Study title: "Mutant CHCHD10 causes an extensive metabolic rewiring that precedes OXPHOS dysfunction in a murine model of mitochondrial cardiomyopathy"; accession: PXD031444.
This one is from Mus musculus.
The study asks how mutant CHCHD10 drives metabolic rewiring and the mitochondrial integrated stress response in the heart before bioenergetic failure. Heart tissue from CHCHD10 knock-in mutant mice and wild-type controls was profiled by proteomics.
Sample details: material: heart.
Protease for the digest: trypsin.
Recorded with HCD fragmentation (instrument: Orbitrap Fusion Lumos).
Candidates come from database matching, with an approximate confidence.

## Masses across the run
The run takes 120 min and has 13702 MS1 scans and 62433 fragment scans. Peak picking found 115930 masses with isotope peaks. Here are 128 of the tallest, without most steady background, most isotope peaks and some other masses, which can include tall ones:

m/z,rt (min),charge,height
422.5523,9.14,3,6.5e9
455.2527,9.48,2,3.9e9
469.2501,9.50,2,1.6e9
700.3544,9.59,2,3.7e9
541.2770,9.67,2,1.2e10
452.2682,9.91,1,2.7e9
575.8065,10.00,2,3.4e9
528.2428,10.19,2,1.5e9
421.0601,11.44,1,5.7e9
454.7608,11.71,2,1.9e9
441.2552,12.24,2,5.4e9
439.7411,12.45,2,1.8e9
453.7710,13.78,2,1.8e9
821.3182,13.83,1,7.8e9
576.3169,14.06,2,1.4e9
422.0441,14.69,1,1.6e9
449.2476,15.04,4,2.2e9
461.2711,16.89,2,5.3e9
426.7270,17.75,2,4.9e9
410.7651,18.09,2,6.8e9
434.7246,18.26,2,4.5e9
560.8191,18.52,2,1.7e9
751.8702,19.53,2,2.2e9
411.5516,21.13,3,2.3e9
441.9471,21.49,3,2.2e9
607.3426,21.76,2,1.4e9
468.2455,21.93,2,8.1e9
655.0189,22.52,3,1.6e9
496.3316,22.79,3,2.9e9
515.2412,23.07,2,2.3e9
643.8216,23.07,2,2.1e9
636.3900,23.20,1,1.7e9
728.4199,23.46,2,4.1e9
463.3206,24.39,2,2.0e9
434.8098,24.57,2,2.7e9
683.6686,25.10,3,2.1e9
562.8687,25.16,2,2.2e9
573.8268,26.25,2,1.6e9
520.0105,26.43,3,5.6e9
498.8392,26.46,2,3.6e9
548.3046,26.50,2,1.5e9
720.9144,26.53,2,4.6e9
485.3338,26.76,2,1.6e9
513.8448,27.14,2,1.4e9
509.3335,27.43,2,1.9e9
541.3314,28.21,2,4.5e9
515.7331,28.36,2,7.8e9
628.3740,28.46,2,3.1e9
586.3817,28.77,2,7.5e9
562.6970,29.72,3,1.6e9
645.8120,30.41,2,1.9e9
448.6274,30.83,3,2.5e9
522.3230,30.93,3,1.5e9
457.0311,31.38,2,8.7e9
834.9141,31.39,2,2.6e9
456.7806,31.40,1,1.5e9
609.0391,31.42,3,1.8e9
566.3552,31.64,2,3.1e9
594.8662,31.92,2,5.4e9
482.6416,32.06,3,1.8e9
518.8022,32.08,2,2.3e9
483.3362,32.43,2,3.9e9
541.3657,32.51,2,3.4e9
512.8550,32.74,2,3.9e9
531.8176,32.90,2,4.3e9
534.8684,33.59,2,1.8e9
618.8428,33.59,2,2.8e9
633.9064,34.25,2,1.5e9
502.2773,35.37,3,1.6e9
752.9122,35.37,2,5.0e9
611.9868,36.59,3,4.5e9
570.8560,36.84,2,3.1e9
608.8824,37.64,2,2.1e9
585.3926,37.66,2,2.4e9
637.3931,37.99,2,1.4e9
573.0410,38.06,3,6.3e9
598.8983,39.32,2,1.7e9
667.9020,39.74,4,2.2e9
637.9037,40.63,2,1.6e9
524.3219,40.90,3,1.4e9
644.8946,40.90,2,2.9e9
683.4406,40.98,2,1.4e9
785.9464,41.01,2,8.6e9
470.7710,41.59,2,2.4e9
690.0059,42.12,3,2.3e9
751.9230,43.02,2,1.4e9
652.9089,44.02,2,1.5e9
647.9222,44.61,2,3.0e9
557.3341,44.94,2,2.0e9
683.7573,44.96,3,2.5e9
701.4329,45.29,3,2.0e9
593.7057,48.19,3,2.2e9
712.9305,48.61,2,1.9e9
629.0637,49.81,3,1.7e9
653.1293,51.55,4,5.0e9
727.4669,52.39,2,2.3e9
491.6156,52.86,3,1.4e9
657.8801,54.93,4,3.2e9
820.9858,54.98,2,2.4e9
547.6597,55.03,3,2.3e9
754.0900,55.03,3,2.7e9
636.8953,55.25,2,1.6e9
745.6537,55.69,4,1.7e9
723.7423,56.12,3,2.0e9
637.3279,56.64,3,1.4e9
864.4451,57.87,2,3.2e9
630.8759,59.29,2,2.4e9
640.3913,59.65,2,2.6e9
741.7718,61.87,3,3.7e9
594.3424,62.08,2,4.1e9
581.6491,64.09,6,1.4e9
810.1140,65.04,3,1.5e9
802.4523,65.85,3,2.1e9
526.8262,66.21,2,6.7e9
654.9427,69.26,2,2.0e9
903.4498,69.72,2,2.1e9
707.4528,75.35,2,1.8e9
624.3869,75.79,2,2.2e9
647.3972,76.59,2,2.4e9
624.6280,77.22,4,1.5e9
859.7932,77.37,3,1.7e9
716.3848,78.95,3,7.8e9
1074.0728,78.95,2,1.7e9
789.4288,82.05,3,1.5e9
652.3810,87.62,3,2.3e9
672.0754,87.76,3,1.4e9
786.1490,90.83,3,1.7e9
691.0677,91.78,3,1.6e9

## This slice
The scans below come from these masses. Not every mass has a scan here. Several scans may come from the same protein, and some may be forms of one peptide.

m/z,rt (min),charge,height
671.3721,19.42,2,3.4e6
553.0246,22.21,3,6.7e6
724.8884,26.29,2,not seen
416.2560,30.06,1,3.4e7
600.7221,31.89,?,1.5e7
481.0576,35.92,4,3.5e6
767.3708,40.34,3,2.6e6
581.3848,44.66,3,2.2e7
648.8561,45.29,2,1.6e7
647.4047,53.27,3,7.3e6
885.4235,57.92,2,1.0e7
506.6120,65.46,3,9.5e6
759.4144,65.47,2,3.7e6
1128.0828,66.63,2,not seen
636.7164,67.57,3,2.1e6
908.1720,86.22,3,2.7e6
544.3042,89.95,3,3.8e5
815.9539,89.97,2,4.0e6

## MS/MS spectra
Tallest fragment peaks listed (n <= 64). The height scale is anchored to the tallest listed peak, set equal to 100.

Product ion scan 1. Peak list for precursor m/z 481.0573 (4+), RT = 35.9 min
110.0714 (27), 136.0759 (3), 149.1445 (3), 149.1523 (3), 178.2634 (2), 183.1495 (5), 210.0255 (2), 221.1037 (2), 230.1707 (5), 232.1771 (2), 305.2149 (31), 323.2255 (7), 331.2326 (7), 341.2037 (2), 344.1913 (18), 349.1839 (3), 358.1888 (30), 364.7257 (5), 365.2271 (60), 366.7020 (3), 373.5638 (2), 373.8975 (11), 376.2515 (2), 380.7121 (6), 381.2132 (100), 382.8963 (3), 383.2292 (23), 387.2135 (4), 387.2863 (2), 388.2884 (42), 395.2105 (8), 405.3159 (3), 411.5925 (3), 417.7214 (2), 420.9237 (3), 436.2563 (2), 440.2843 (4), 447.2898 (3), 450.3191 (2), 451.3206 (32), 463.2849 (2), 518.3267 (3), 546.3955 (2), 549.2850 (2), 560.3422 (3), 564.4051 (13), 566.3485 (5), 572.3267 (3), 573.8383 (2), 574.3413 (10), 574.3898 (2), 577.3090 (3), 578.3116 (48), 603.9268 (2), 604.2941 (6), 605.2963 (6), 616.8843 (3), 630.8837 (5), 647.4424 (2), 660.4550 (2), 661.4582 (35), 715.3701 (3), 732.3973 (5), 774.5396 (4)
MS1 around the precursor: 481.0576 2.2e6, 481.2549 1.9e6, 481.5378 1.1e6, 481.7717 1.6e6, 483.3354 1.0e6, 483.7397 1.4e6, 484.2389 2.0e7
Candidate sequences: {"(+304.21)-TGDHK(+304.21)LPLK(+304.21)": "secure, 99%"}
Protein: Cardiomyopathy-associated protein 5 (Cmya5, Q70KF4)
Annotation: 110.0714 imm(H), 305.2149 cleaved tag, 331.2326 y3^2+, 349.1839 b4-18^2+, 358.1888 b4^2+, 383.2292 b5^3+, 420.9237 b6^3+, 451.3206 y1, 463.2849 b2, 546.3955 y2-18, 564.4051 y2, 574.3413 b5^2+, 578.3116 b3, 603.9268 y5^2+, 630.8837 b6^2+, 661.4582 y3, 715.3701 b4, 774.5396 y4

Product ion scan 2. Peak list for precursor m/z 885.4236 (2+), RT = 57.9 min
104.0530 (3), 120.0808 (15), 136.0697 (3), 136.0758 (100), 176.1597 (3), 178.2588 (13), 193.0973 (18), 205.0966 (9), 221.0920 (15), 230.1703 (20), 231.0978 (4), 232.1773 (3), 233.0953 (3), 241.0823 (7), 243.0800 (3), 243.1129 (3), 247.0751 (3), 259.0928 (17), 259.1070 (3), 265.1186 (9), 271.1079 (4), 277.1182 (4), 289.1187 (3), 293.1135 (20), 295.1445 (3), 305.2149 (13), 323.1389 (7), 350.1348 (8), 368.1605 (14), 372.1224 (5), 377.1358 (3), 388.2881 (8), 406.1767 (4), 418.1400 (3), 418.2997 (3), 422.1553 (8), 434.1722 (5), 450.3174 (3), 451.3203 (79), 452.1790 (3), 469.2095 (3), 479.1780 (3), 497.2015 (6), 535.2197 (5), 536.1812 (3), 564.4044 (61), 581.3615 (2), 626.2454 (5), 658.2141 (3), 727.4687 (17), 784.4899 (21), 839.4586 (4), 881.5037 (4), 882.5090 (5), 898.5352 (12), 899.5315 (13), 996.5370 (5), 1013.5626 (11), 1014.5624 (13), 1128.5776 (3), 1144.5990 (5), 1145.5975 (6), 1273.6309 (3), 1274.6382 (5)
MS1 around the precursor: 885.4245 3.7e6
Candidate sequences: {"FGYEEMDNGYLK(+304.21)": "secure, 99%"}
Protein: Peroxisomal acyl-coenzyme A oxidase 1 (Acox1, Q9R0H0)
Annotation: 104.0530 imm(M), 120.0808 imm(F), 136.0758 imm(Y), 193.0973 internal GY-28, 205.0966 b2, 221.0920 internal GY, 231.0978 internal EE-28, 241.0823 internal EE-18, 247.0751 internal MD, 259.0928 internal EE, 265.1186 internal YE-28, 293.1135 internal YE, 305.2149 cleaved tag, 350.1348 internal GYE, 368.1605 b3, 418.1400 internal MDNG, 422.1553 internal YEE, 451.3203 y1, 469.2095 a4, 479.1780 internal GYEE, 497.2015 b4, 564.4044 y2, 626.2454 b5, 727.4687 y3, 784.4899 y4, 881.5037 y5-17, 882.5090 y5-17 13C, 898.5352 y5, 899.5315 y5 13C, 996.5370 y6-17, 1013.5626 y6, 1014.5624 y6 13C, 1144.5990 y7, 1145.5975 y7 13C, 1273.6309 y8

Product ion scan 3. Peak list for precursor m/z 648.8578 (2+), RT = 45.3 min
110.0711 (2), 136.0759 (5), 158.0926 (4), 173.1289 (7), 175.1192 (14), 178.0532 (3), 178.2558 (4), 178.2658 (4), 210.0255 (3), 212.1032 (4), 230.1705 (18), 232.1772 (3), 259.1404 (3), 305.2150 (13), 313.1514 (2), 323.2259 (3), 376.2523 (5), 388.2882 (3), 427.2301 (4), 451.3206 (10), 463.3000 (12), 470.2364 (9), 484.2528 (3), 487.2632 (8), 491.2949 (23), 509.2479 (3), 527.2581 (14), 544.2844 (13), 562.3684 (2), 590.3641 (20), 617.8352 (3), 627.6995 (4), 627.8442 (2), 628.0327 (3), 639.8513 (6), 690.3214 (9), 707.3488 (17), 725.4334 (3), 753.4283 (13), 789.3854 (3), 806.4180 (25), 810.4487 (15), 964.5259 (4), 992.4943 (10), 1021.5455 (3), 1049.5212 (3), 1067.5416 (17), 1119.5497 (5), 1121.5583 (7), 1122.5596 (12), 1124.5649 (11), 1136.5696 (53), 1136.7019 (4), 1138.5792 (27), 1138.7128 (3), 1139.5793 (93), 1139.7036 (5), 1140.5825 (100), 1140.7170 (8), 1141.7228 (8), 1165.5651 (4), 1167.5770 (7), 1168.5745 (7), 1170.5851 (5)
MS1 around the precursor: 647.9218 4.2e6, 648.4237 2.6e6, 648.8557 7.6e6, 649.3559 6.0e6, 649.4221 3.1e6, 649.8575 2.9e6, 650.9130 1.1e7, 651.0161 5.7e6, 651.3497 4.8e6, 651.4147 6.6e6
Candidate sequences: {"(+304.21)-WVYGPGGTR": "secure, 99%"}
Protein: Dynactin subunit 3 (Dctn3, Q9Z0Y1)
Annotation: 136.0759 imm(Y), 158.0926 y1-17, 175.1192 y1, 212.1032 internal GPG, 259.1404 y2-17, 305.2150 cleaved tag, 313.1514 internal PGGT, 463.3000 a1, 470.2364 y5-17, 487.2632 y5, 491.2949 b1, 527.2581 y6-17, 544.2844 y6, 562.3684 a2, 590.3641 b2, 639.8513 precursor-18^2+, 690.3214 y7-17, 707.3488 y7, 725.4334 a3, 753.4283 b3, 789.3854 y8-17, 806.4180 y8, 810.4487 b4, 964.5259 b6, 1021.5455 b7

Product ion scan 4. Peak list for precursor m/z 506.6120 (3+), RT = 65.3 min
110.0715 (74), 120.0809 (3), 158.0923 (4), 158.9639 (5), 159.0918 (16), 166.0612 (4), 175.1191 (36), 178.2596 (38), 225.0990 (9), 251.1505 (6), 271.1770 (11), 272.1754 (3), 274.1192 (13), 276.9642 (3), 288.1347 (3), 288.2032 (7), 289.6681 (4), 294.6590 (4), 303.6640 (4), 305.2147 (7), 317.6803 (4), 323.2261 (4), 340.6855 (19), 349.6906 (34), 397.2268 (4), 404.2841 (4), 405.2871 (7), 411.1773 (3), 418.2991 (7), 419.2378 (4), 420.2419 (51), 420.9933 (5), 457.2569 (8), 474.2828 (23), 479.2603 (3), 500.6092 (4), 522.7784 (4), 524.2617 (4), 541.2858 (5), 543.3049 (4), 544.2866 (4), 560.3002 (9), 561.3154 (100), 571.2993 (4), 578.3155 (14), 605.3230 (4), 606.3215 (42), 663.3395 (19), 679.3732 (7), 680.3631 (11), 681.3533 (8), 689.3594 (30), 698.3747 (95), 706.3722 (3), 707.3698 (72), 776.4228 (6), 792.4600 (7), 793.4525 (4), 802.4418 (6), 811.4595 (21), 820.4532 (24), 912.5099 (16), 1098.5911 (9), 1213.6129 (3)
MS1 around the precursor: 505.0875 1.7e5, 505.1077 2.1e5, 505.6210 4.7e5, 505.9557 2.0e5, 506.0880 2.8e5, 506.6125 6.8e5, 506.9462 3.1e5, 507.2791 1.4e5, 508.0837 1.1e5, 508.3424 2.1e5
Candidate sequences: {"(+304.21)-DWTIHSWIR": "secure, 99%"}
Protein: Small ribosomal subunit protein mS27 (Mrps27, Q8BK72)
Annotation: 110.0715 imm(H), 158.0923 y1-17, 159.0918 imm(W), 175.1191 y1, 225.0990 internal HS, 251.1505 internal IH, 271.1770 y2-17, 274.1192 internal SW, 288.1347 internal WT, 288.2032 y2, 305.2147 cleaved tag, 340.6855 y5-18^2+, 349.6906 y5^2+, 397.2268 y6-18^2+, 411.1773 internal HSW, 420.2419 b1, 457.2569 y3-17, 474.2828 y3, 479.2603 b5^2+, 500.6092 precursor-18^3+, 522.7784 b6^2+, 524.2617 internal IHSW, 541.2858 y8-17^2+, 543.3049 y4-18, 544.2866 y4-17, 561.3154 y4, 606.3215 b2, 679.3732 a3, 680.3631 y5-18, 681.3533 y5-17, 689.3594 b3-18, 698.3747 y5, 707.3698 b3, 792.4600 a4, 793.4525 y6-18, 802.4418 b4-18, 811.4595 y6, 820.4532 b4, 912.5099 y7, 1098.5911 y8

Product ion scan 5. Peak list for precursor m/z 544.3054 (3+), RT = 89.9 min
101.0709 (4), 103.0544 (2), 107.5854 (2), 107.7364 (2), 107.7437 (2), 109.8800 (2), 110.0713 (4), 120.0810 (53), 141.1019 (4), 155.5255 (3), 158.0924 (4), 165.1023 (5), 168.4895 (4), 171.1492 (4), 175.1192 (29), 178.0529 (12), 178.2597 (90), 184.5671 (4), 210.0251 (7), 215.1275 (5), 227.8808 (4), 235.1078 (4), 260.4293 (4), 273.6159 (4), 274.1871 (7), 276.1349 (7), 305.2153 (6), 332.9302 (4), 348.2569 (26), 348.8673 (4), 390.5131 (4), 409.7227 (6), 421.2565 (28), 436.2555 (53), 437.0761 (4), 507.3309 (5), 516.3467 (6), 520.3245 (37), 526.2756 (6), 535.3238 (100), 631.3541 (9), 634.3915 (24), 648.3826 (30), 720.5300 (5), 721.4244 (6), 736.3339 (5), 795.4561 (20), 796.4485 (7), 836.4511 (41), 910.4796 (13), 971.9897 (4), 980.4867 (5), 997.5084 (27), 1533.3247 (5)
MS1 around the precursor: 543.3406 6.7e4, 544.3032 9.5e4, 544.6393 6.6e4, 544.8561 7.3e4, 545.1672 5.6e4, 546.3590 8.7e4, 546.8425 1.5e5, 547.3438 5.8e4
Candidate sequences: {"(+304.21)-MVVSDFQVFVR": "secure, 99%"}
Protein: Monoglyceride lipase (Mgll, O35678)
Annotation: 101.0709 imm(Q), 120.0810 imm(F), 158.0924 y1-17, 175.1192 y1, 274.1871 y2, 276.1349 internal FQ, 305.2153 cleaved tag, 421.2565 y3, 436.2555 b1, 507.3309 a2, 520.3245 y4, 535.3238 b2, 631.3541 y5-17, 634.3915 b3, 648.3826 y5, 721.4244 b4, 795.4561 y6, 836.4511 b5, 910.4796 y7, 980.4867 y8-17, 997.5084 y8

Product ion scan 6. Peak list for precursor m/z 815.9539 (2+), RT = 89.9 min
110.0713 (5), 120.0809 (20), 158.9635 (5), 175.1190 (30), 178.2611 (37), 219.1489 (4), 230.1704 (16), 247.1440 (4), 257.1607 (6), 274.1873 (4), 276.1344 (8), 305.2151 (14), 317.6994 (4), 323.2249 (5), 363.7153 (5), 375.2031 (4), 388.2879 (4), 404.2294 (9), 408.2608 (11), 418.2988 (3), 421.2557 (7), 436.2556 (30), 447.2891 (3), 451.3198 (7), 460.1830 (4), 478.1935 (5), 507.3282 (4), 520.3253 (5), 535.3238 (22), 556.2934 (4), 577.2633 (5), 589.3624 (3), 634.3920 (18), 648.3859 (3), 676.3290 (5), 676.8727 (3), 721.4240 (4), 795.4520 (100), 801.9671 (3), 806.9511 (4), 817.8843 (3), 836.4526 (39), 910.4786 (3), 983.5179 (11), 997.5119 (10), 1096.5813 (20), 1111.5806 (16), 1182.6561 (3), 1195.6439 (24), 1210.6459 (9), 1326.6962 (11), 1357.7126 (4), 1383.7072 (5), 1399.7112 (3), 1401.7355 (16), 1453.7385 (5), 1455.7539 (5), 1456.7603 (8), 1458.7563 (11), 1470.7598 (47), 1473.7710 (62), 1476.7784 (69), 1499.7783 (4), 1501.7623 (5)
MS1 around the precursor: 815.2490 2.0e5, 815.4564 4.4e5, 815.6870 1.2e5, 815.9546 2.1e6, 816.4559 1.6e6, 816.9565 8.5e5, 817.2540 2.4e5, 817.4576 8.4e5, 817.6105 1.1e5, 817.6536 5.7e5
The same neutral mass as scan 5, at another charge and at about the same time. Shared peaks include that scan's y1, y2, y3, y4, y5, y6, y7 and y8.
Candidate sequences: {"(+304.21)-MVVSDFQVFVR": "secure, 99%"}
Protein: Monoglyceride lipase (Mgll, O35678)
Annotation: 120.0809 imm(F), 175.1190 y1, 219.1489 internal VF-28, 247.1440 internal VF, 257.1607 y2-17, 274.1873 y2, 276.1344 internal FQ, 305.2151 cleaved tag, 375.2031 internal FQV, 404.2294 y3-17, 408.2608 a1, 421.2557 y3, 436.2556 b1, 478.1935 internal SDFQ, 507.3282 a2, 520.3253 y4, 535.3238 b2, 634.3920 b3, 648.3859 y5, 721.4240 b4, 795.4520 y6, 806.9511 precursor-18^2+, 836.4526 b5, 910.4786 y7, 983.5179 b6, 997.5119 y8, 1096.5813 y9, 1111.5806 b7, 1182.6561 a8, 1195.6439 y10, 1210.6459 b8, 1357.7126 b9

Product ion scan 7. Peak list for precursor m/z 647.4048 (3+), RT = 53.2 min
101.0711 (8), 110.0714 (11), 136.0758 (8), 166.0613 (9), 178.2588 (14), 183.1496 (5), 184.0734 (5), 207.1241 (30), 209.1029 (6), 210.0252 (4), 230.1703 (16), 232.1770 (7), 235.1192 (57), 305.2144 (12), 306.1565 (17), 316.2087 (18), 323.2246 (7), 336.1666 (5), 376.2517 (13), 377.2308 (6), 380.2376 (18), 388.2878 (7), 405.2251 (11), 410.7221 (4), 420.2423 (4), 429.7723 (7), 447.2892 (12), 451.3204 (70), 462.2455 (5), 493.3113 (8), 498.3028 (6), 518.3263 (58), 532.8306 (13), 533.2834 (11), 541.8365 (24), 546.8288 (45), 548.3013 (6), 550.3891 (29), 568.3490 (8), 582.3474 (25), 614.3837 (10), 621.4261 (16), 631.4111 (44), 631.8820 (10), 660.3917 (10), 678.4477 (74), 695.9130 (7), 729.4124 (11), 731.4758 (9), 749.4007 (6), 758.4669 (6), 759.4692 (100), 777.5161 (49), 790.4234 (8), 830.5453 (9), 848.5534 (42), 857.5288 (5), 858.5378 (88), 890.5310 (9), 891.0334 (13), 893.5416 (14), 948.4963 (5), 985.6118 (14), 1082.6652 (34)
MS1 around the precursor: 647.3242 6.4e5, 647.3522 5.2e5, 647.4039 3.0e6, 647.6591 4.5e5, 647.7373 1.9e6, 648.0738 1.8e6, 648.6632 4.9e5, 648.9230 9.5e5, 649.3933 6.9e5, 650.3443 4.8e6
Candidate sequences: {"(+304.21)-AAALQVPHAVGAVK(+304.21)": "secure, 99%"}
Protein: Microtubule-associated protein (Map4, A0A0G2JFH2)
Annotation: 101.0711 imm(Q), 110.0714 imm(H), 207.1241 internal PH-28, 209.1029 internal HA, 235.1192 internal PH, 305.2144 cleaved tag, 306.1565 internal PHA, 376.2517 b1, 405.2251 internal VPHA, 447.2892 b2, 451.3204 y1, 462.2455 internal QVPH, 493.3113 y7^2+, 518.3263 b3, 533.2834 internal PHAVGA, 541.8365 y8^2+, 546.8288 b8^2+, 550.3891 y2, 582.3474 b9^2+, 621.4261 y3, 631.4111 b4, 631.8820 b10^2+, 660.3917 b11^2+, 678.4477 y4, 695.9130 b12^2+, 731.4758 a5, 759.4692 b5, 777.5161 y5, 830.5453 a6, 848.5534 y6, 858.5378 b6, 985.6118 y7, 1082.6652 y8

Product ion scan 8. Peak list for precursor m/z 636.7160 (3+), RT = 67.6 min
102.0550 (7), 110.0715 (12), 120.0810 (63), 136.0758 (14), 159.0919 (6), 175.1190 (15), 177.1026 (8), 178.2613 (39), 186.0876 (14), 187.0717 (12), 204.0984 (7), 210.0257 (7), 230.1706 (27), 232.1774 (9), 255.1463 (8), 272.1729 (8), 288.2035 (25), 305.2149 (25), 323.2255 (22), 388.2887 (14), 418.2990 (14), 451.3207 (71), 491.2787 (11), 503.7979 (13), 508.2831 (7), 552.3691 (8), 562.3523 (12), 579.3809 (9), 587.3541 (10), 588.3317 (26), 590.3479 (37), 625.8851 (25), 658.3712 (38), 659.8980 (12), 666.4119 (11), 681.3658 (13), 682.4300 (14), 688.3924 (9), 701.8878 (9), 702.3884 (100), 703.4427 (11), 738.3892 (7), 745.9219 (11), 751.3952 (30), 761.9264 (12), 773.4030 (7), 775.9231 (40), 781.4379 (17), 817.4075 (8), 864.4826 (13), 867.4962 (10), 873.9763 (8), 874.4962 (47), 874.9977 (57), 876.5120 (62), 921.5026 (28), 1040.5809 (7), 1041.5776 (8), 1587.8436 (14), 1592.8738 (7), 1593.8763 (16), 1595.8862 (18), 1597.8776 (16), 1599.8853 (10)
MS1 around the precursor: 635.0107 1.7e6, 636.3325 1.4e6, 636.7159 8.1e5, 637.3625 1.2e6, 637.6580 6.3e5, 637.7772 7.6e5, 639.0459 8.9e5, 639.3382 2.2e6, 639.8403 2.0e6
Candidate sequences: {"(+304.21)-IGDK(+304.21)LDIIC(+57.02)PR": "secure, 99%"}
Protein: Ephrin-B1 (Efnb1, P52795)
Annotation: 175.1190 y1, 255.1463 y2-17, 272.1729 y2, 305.2149 cleaved tag, 418.2990 b1, 562.3523 a3, 590.3479 b3, 625.8851 b6^2+, 658.3712 y5, 659.8980 y8^2+, 682.4300 b7^2+, 745.9219 y10^2+, 773.4030 y6

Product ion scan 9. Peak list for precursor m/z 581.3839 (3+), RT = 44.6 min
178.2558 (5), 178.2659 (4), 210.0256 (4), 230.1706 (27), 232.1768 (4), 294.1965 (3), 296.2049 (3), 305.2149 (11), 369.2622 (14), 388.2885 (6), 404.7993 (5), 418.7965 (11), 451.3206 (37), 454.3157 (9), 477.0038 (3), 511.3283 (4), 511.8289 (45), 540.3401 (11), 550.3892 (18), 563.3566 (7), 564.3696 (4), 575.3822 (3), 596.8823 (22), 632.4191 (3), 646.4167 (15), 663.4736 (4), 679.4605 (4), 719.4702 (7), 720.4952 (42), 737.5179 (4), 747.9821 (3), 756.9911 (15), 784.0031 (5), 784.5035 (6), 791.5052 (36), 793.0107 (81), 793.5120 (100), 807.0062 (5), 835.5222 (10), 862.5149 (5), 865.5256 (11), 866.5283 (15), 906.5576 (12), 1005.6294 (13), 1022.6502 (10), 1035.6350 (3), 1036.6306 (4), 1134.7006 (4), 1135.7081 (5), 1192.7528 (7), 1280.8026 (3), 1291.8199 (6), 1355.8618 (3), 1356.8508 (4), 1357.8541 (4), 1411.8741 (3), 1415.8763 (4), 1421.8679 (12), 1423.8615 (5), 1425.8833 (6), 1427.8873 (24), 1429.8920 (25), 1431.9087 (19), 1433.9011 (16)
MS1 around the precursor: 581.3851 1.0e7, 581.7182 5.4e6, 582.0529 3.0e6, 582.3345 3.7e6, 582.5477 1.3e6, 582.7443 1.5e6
Candidate sequences: {"(+304.21)-K(+304.21)VADGLVK(+304.21)": "secure, 99%"}
Protein: Dynactin subunit 3 (Dctn3, Q9Z0Y1)
Annotation: 305.2149 cleaved tag, 369.2622 b1^2+, 418.7965 b2^2+, 451.3206 y1, 454.3157 b3^2+, 511.8289 b4^2+, 540.3401 b5^2+, 550.3892 y2, 575.3822 precursor-18^3+, 596.8823 b6^2+, 646.4167 b7^2+, 663.4736 y3, 720.4952 y4, 737.5179 b1, 835.5222 y5, 906.5576 y6, 1005.6294 y7, 1022.6502 b4, 1192.7528 b6, 1291.8199 b7

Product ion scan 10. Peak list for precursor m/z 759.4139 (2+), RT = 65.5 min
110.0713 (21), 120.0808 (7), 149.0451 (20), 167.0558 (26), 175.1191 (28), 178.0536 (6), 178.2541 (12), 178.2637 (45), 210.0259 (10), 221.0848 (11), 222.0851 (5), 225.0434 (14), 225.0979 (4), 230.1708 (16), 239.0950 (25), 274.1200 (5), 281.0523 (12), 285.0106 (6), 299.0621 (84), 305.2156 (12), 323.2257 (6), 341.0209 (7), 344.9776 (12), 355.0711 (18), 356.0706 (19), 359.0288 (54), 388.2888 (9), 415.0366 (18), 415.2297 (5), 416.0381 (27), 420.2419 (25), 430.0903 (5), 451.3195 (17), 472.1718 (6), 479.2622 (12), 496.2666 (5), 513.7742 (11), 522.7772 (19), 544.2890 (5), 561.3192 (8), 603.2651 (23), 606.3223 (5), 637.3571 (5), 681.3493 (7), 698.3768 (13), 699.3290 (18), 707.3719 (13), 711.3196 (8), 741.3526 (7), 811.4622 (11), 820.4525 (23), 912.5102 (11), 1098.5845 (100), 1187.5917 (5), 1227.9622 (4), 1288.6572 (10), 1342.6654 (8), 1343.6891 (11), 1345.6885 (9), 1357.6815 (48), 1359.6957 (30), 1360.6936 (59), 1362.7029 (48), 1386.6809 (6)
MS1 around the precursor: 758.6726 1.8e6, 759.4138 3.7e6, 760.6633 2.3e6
The same neutral mass as scan 4, in a different charge state and at about the same time. Shared peaks include scan 4's b5^2+, b6^2+, y1, y4, y5, y6, y7 and y8.
Candidate sequences: {"(+304.21)-DWTIHSWIR": "secure, 99%"}
Protein: Small ribosomal subunit protein mS27 (Mrps27, Q8BK72)
Annotation: 110.0713 imm(H), 175.1191 y1, 305.2156 cleaved tag, 420.2419 b1, 479.2622 b5^2+, 513.7742 b6-18^2+, 522.7772 b6^2+, 544.2890 y4-17, 561.3192 y4, 606.3223 b2, 681.3493 y5-17, 698.3768 y5, 707.3719 b3, 811.4622 y6, 820.4525 b4, 912.5102 y7, 1098.5845 y8

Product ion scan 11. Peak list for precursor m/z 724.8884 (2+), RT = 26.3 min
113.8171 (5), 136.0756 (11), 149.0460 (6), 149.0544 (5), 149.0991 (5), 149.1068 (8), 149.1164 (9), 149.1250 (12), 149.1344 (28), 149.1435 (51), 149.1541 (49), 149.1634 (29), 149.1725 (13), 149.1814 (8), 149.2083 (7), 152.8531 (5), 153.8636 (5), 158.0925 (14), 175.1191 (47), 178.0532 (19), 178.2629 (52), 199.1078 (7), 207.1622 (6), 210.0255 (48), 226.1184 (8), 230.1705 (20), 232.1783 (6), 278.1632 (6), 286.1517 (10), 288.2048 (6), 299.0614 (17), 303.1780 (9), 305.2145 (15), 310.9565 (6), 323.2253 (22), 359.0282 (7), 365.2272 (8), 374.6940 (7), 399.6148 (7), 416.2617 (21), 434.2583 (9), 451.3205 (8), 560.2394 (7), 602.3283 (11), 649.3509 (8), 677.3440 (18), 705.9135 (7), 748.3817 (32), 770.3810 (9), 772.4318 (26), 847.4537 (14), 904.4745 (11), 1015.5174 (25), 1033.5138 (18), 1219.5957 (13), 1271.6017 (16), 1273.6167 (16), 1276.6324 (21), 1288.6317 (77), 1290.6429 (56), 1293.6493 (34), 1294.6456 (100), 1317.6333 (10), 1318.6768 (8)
Candidate sequences: {"(+304.21)-ENEAVGELQR": "secure, 99%"}
Protein: Cardiomyopathy-associated protein 5 (Cmya5, Q70KF4)
Annotation: 158.0925 y1-17, 175.1191 y1, 286.1517 y2-17, 303.1780 y2, 305.2145 cleaved tag, 416.2617 y3, 434.2583 b1, 602.3283 y5, 649.3509 a3, 677.3440 b3, 748.3817 b4, 772.4318 y7, 847.4537 b5, 904.4745 b6, 1015.5174 y9, 1033.5138 b7

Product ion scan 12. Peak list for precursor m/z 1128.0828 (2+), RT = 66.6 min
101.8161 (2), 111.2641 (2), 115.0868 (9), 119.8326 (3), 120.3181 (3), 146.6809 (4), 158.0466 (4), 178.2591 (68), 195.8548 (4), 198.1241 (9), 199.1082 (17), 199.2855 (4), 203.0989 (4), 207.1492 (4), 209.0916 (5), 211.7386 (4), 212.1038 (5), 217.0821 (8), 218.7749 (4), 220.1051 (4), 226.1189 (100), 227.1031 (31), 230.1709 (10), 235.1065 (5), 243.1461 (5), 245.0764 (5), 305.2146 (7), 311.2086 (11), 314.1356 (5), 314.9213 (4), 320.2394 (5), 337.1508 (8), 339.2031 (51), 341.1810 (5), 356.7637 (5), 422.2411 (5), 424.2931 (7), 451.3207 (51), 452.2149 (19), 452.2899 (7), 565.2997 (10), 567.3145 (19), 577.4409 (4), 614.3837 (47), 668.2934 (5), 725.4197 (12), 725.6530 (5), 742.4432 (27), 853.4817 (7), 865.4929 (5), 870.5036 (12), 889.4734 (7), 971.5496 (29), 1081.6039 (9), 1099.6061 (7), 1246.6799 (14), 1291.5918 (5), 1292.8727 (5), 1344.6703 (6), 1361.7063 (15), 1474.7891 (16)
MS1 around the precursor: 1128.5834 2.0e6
Candidate sequences: {"SEPEPQILDFQTQQYK(+304.21)": "secure, 99%"}
Protein: Peroxisomal acyl-coenzyme A oxidase 1 (Acox1, Q9R0H0)
Annotation: 217.0821 b2, 305.2146 cleaved tag, 314.1356 b3, 339.2031 internal PQI, 451.3207 y1, 452.2149 internal PEPQ, 452.2899 internal PQIL, 565.2997 internal PEPQI, 567.3145 internal PQILD, 614.3837 y2, 668.2934 b6, 725.4197 y3-17, 742.4432 y3, 853.4817 y4-17, 870.5036 y4, 971.5496 y5, 1081.6039 y6-18, 1099.6061 y6, 1246.6799 y7, 1344.6703 y8-17, 1361.7063 y8, 1474.7891 y9

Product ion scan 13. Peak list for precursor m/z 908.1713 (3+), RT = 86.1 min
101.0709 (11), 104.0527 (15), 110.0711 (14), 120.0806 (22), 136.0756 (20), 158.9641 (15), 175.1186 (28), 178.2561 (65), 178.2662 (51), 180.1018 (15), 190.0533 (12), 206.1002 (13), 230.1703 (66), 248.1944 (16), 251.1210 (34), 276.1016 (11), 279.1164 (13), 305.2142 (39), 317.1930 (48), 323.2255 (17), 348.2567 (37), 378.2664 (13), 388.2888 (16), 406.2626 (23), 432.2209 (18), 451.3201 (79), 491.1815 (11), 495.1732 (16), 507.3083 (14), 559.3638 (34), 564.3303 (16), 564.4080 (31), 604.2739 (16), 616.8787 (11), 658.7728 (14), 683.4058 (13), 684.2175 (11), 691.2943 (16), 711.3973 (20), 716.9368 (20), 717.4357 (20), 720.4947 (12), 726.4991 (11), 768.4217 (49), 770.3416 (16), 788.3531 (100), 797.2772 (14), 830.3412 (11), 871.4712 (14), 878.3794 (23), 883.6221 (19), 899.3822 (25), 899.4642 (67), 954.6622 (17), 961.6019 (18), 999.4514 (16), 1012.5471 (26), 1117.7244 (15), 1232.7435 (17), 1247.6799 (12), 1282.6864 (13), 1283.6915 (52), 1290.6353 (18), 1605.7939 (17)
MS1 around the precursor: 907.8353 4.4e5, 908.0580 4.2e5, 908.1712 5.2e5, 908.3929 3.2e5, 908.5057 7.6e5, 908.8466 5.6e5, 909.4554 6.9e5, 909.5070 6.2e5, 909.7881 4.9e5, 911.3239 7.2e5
Candidate sequences: {"(+304.21)-TTGFGMIYDSLDYAK(+304.21)K(+304.21)": "secure, 99%"}
Protein: Small ribosomal subunit protein eS24 (Rps24, P62849)
Annotation: 104.0527 imm(M), 120.0806 imm(F), 136.0756 imm(Y), 305.2142 cleaved tag, 378.2664 a1, 406.2626 b1, 451.3201 y1, 507.3083 b2, 559.3638 y4^2+, 564.3303 b3, 616.8787 y5^2+, 683.4058 a4, 711.3973 b4, 716.9368 y7^2+, 717.4357 y7^2+ 13C, 768.4217 b5, 871.4712 a6, 883.6221 y2, 899.4642 b6, 954.6622 y3, 1012.5471 b7, 1117.7244 y4, 1232.7435 y5, 1290.6353 b9, 1605.7939 b12

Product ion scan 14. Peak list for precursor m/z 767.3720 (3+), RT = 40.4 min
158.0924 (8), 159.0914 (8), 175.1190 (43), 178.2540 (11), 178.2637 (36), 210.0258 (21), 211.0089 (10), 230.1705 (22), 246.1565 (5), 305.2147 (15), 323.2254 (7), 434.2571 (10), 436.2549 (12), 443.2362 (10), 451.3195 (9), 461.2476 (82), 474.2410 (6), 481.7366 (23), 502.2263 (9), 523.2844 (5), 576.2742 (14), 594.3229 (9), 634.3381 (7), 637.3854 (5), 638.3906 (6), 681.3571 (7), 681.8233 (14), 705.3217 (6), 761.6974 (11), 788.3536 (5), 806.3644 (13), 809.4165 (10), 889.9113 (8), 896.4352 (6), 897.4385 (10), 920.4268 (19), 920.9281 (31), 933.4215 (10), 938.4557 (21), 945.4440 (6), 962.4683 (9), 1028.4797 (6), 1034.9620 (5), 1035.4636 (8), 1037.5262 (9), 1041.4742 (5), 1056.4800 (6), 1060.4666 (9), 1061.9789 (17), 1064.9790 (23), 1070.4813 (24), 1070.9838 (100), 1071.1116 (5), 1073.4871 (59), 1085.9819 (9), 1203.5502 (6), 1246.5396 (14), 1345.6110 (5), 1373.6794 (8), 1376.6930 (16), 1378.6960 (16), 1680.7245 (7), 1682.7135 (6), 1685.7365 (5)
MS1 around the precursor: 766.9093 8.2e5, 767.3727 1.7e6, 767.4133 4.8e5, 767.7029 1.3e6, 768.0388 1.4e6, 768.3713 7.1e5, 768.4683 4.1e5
Candidate sequences: {"(+304.21)-MSASQEVWDRTEDQSAR": "secure, 99%"}
Protein: Cardiomyopathy-associated protein 5 (Cmya5, Q70KF4)
Annotation: 158.0924 y1-17, 159.0914 imm(W), 175.1190 y1, 246.1565 y2, 305.2147 cleaved tag, 436.2549 b1, 443.2362 y4-18, 461.2476 y4, 481.7366 y8^2+, 502.2263 internal DRTE, 523.2844 b2, 576.2742 y5, 594.3229 b3, 681.3571 b4, 681.8233 y11^2+, 705.3217 y6, 761.6974 precursor-17^3+, 788.3536 y7-18, 806.3644 y7, 809.4165 b5, 920.4268 b13^2+, 920.9281 b13^2+ 13C, 938.4557 b6, 945.4440 y8-17, 962.4683 y8, 1037.5262 b7, 1060.4666 y9-17, 1246.5396 y10-17, 1345.6110 y11-17

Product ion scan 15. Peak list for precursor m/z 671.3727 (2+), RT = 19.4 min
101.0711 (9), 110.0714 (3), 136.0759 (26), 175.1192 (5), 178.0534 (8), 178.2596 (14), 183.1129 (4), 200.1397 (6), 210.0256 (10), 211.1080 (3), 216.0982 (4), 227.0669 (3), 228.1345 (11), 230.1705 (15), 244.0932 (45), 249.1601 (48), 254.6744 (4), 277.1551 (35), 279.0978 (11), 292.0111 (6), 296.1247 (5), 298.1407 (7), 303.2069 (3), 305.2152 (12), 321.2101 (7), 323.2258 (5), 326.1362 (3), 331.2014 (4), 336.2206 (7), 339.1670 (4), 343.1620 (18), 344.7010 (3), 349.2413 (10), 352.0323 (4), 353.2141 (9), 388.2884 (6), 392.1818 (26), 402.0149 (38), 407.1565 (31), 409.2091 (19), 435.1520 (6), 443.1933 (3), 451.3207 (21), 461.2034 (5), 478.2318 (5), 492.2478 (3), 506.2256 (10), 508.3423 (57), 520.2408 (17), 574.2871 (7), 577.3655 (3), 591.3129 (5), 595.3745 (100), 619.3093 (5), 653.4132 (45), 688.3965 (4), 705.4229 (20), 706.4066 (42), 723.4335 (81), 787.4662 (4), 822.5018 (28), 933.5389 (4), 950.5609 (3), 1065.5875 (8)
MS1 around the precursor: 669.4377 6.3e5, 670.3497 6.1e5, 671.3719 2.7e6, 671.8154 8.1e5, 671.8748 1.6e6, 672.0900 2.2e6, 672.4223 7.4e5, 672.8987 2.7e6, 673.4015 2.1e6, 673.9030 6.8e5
Candidate sequences: {"IYDQVQSGK(+304.21)": "secure, 99%"}
Protein: Peroxisomal acyl-coenzyme A oxidase 1 (Acox1, Q9R0H0)
Annotation: 101.0711 imm(Q), 136.0759 imm(Y), 200.1397 internal QV-28, 216.0982 internal QS, 228.1345 internal QV, 244.0932 internal DQ, 249.1601 a2, 277.1551 b2, 279.0978 internal YD, 305.2152 cleaved tag, 343.1620 internal DQV, 353.2141 y4-18^2+, 392.1818 b3, 407.1565 internal YDQ, 451.3207 y1, 492.2478 a4, 506.2256 internal YDQV, 508.3423 y2, 520.2408 b4, 577.3655 y3-18, 591.3129 a5, 595.3745 y3, 619.3093 b5, 705.4229 y4-18, 706.4066 y4-17, 723.4335 y4, 822.5018 y5, 933.5389 y6-17, 950.5609 y6, 1065.5875 y7

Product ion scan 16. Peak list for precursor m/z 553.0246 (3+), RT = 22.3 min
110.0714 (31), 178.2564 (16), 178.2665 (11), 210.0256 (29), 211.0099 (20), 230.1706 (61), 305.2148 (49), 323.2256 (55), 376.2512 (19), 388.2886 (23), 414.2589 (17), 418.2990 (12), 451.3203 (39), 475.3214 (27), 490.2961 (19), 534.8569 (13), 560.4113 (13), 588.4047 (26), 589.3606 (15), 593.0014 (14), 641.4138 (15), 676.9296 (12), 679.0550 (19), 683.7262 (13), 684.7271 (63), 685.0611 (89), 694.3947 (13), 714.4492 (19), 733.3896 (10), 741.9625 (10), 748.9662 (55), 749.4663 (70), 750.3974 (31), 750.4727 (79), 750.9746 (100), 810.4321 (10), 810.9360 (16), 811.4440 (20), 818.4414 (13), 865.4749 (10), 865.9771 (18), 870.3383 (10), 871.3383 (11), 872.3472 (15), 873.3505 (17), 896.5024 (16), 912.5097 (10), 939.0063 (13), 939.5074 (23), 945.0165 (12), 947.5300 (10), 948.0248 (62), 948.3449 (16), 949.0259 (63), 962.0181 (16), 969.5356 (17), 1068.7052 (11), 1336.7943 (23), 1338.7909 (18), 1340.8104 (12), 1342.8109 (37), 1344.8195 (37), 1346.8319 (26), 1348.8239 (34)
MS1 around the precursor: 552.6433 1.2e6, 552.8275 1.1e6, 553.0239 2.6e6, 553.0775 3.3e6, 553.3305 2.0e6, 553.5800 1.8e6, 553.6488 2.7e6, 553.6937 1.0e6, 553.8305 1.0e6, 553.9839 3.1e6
Candidate sequences: {"(+304.21)-ANVGAGK(+304.21)K(+304.21)": "probable, 90%"}
Protein: Small ribosomal subunit protein eS24 (Rps24, P62849)
Annotation: 305.2148 cleaved tag, 376.2512 b1, 451.3203 y1, 490.2961 b2, 534.8569 y5^2+, 589.3606 b3, 641.4138 y7^2+, 1068.7052 y5

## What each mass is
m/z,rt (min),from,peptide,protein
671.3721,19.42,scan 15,IYDQVQSGK(+304.21),Acox1
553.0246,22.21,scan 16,(+304.21)-ANVGAGK(+304.21)K(+304.21),Rps24
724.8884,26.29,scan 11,(+304.21)-ENEAVGELQR,Cmya5
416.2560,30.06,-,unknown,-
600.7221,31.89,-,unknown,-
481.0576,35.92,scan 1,(+304.21)-TGDHK(+304.21)LPLK(+304.21),Cmya5
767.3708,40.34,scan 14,(+304.21)-MSASQEVWDRTEDQSAR,Cmya5
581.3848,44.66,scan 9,(+304.21)-K(+304.21)VADGLVK(+304.21),Dctn3
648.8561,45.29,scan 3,(+304.21)-WVYGPGGTR,Dctn3
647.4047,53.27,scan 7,(+304.21)-AAALQVPHAVGAVK(+304.21),Map4
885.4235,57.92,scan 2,FGYEEMDNGYLK(+304.21),Acox1
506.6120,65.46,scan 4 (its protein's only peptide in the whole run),(+304.21)-DWTIHSWIR,Mrps27 (rests on one peptide)
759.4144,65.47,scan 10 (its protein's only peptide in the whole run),(+304.21)-DWTIHSWIR,Mrps27 (rests on one peptide)
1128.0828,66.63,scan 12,SEPEPQILDFQTQQYK(+304.21),Acox1
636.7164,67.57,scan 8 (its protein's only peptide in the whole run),(+304.21)-IGDK(+304.21)LDIIC(+57.02)PR,Efnb1 (rests on one peptide)
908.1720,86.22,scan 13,(+304.21)-TTGFGMIYDSLDYAK(+304.21)K(+304.21),Rps24
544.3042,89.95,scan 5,(+304.21)-MVVSDFQVFVR,Mgll
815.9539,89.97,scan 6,(+304.21)-MVVSDFQVFVR,Mgll

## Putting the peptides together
- Scans 1, 11 and 14: 3 peptides of Cardiomyopathy-associated protein 5 (Cmya5, Q70KF4). These scans cover residues 928-936, 2270-2279 and 3147-3163 of its 3739 residues.
- Scans 2, 12 and 15: 3 peptides of Peroxisomal acyl-coenzyme A oxidase 1 (Acox1, Q9R0H0). These scans cover residues 230-241, 315-330 and 438-446 of its 661 residues.
- Scans 3 and 9: 2 peptides of Dynactin subunit 3 (Dctn3, Q9Z0Y1). These scans cover residues 20-28 and 32-39 of its 186 residues.
- Scans 13 and 16: 2 peptides of Small ribosomal subunit protein eS24 (Rps24, P62849). These scans cover residues 69-84 and 123-130 of its 133 residues.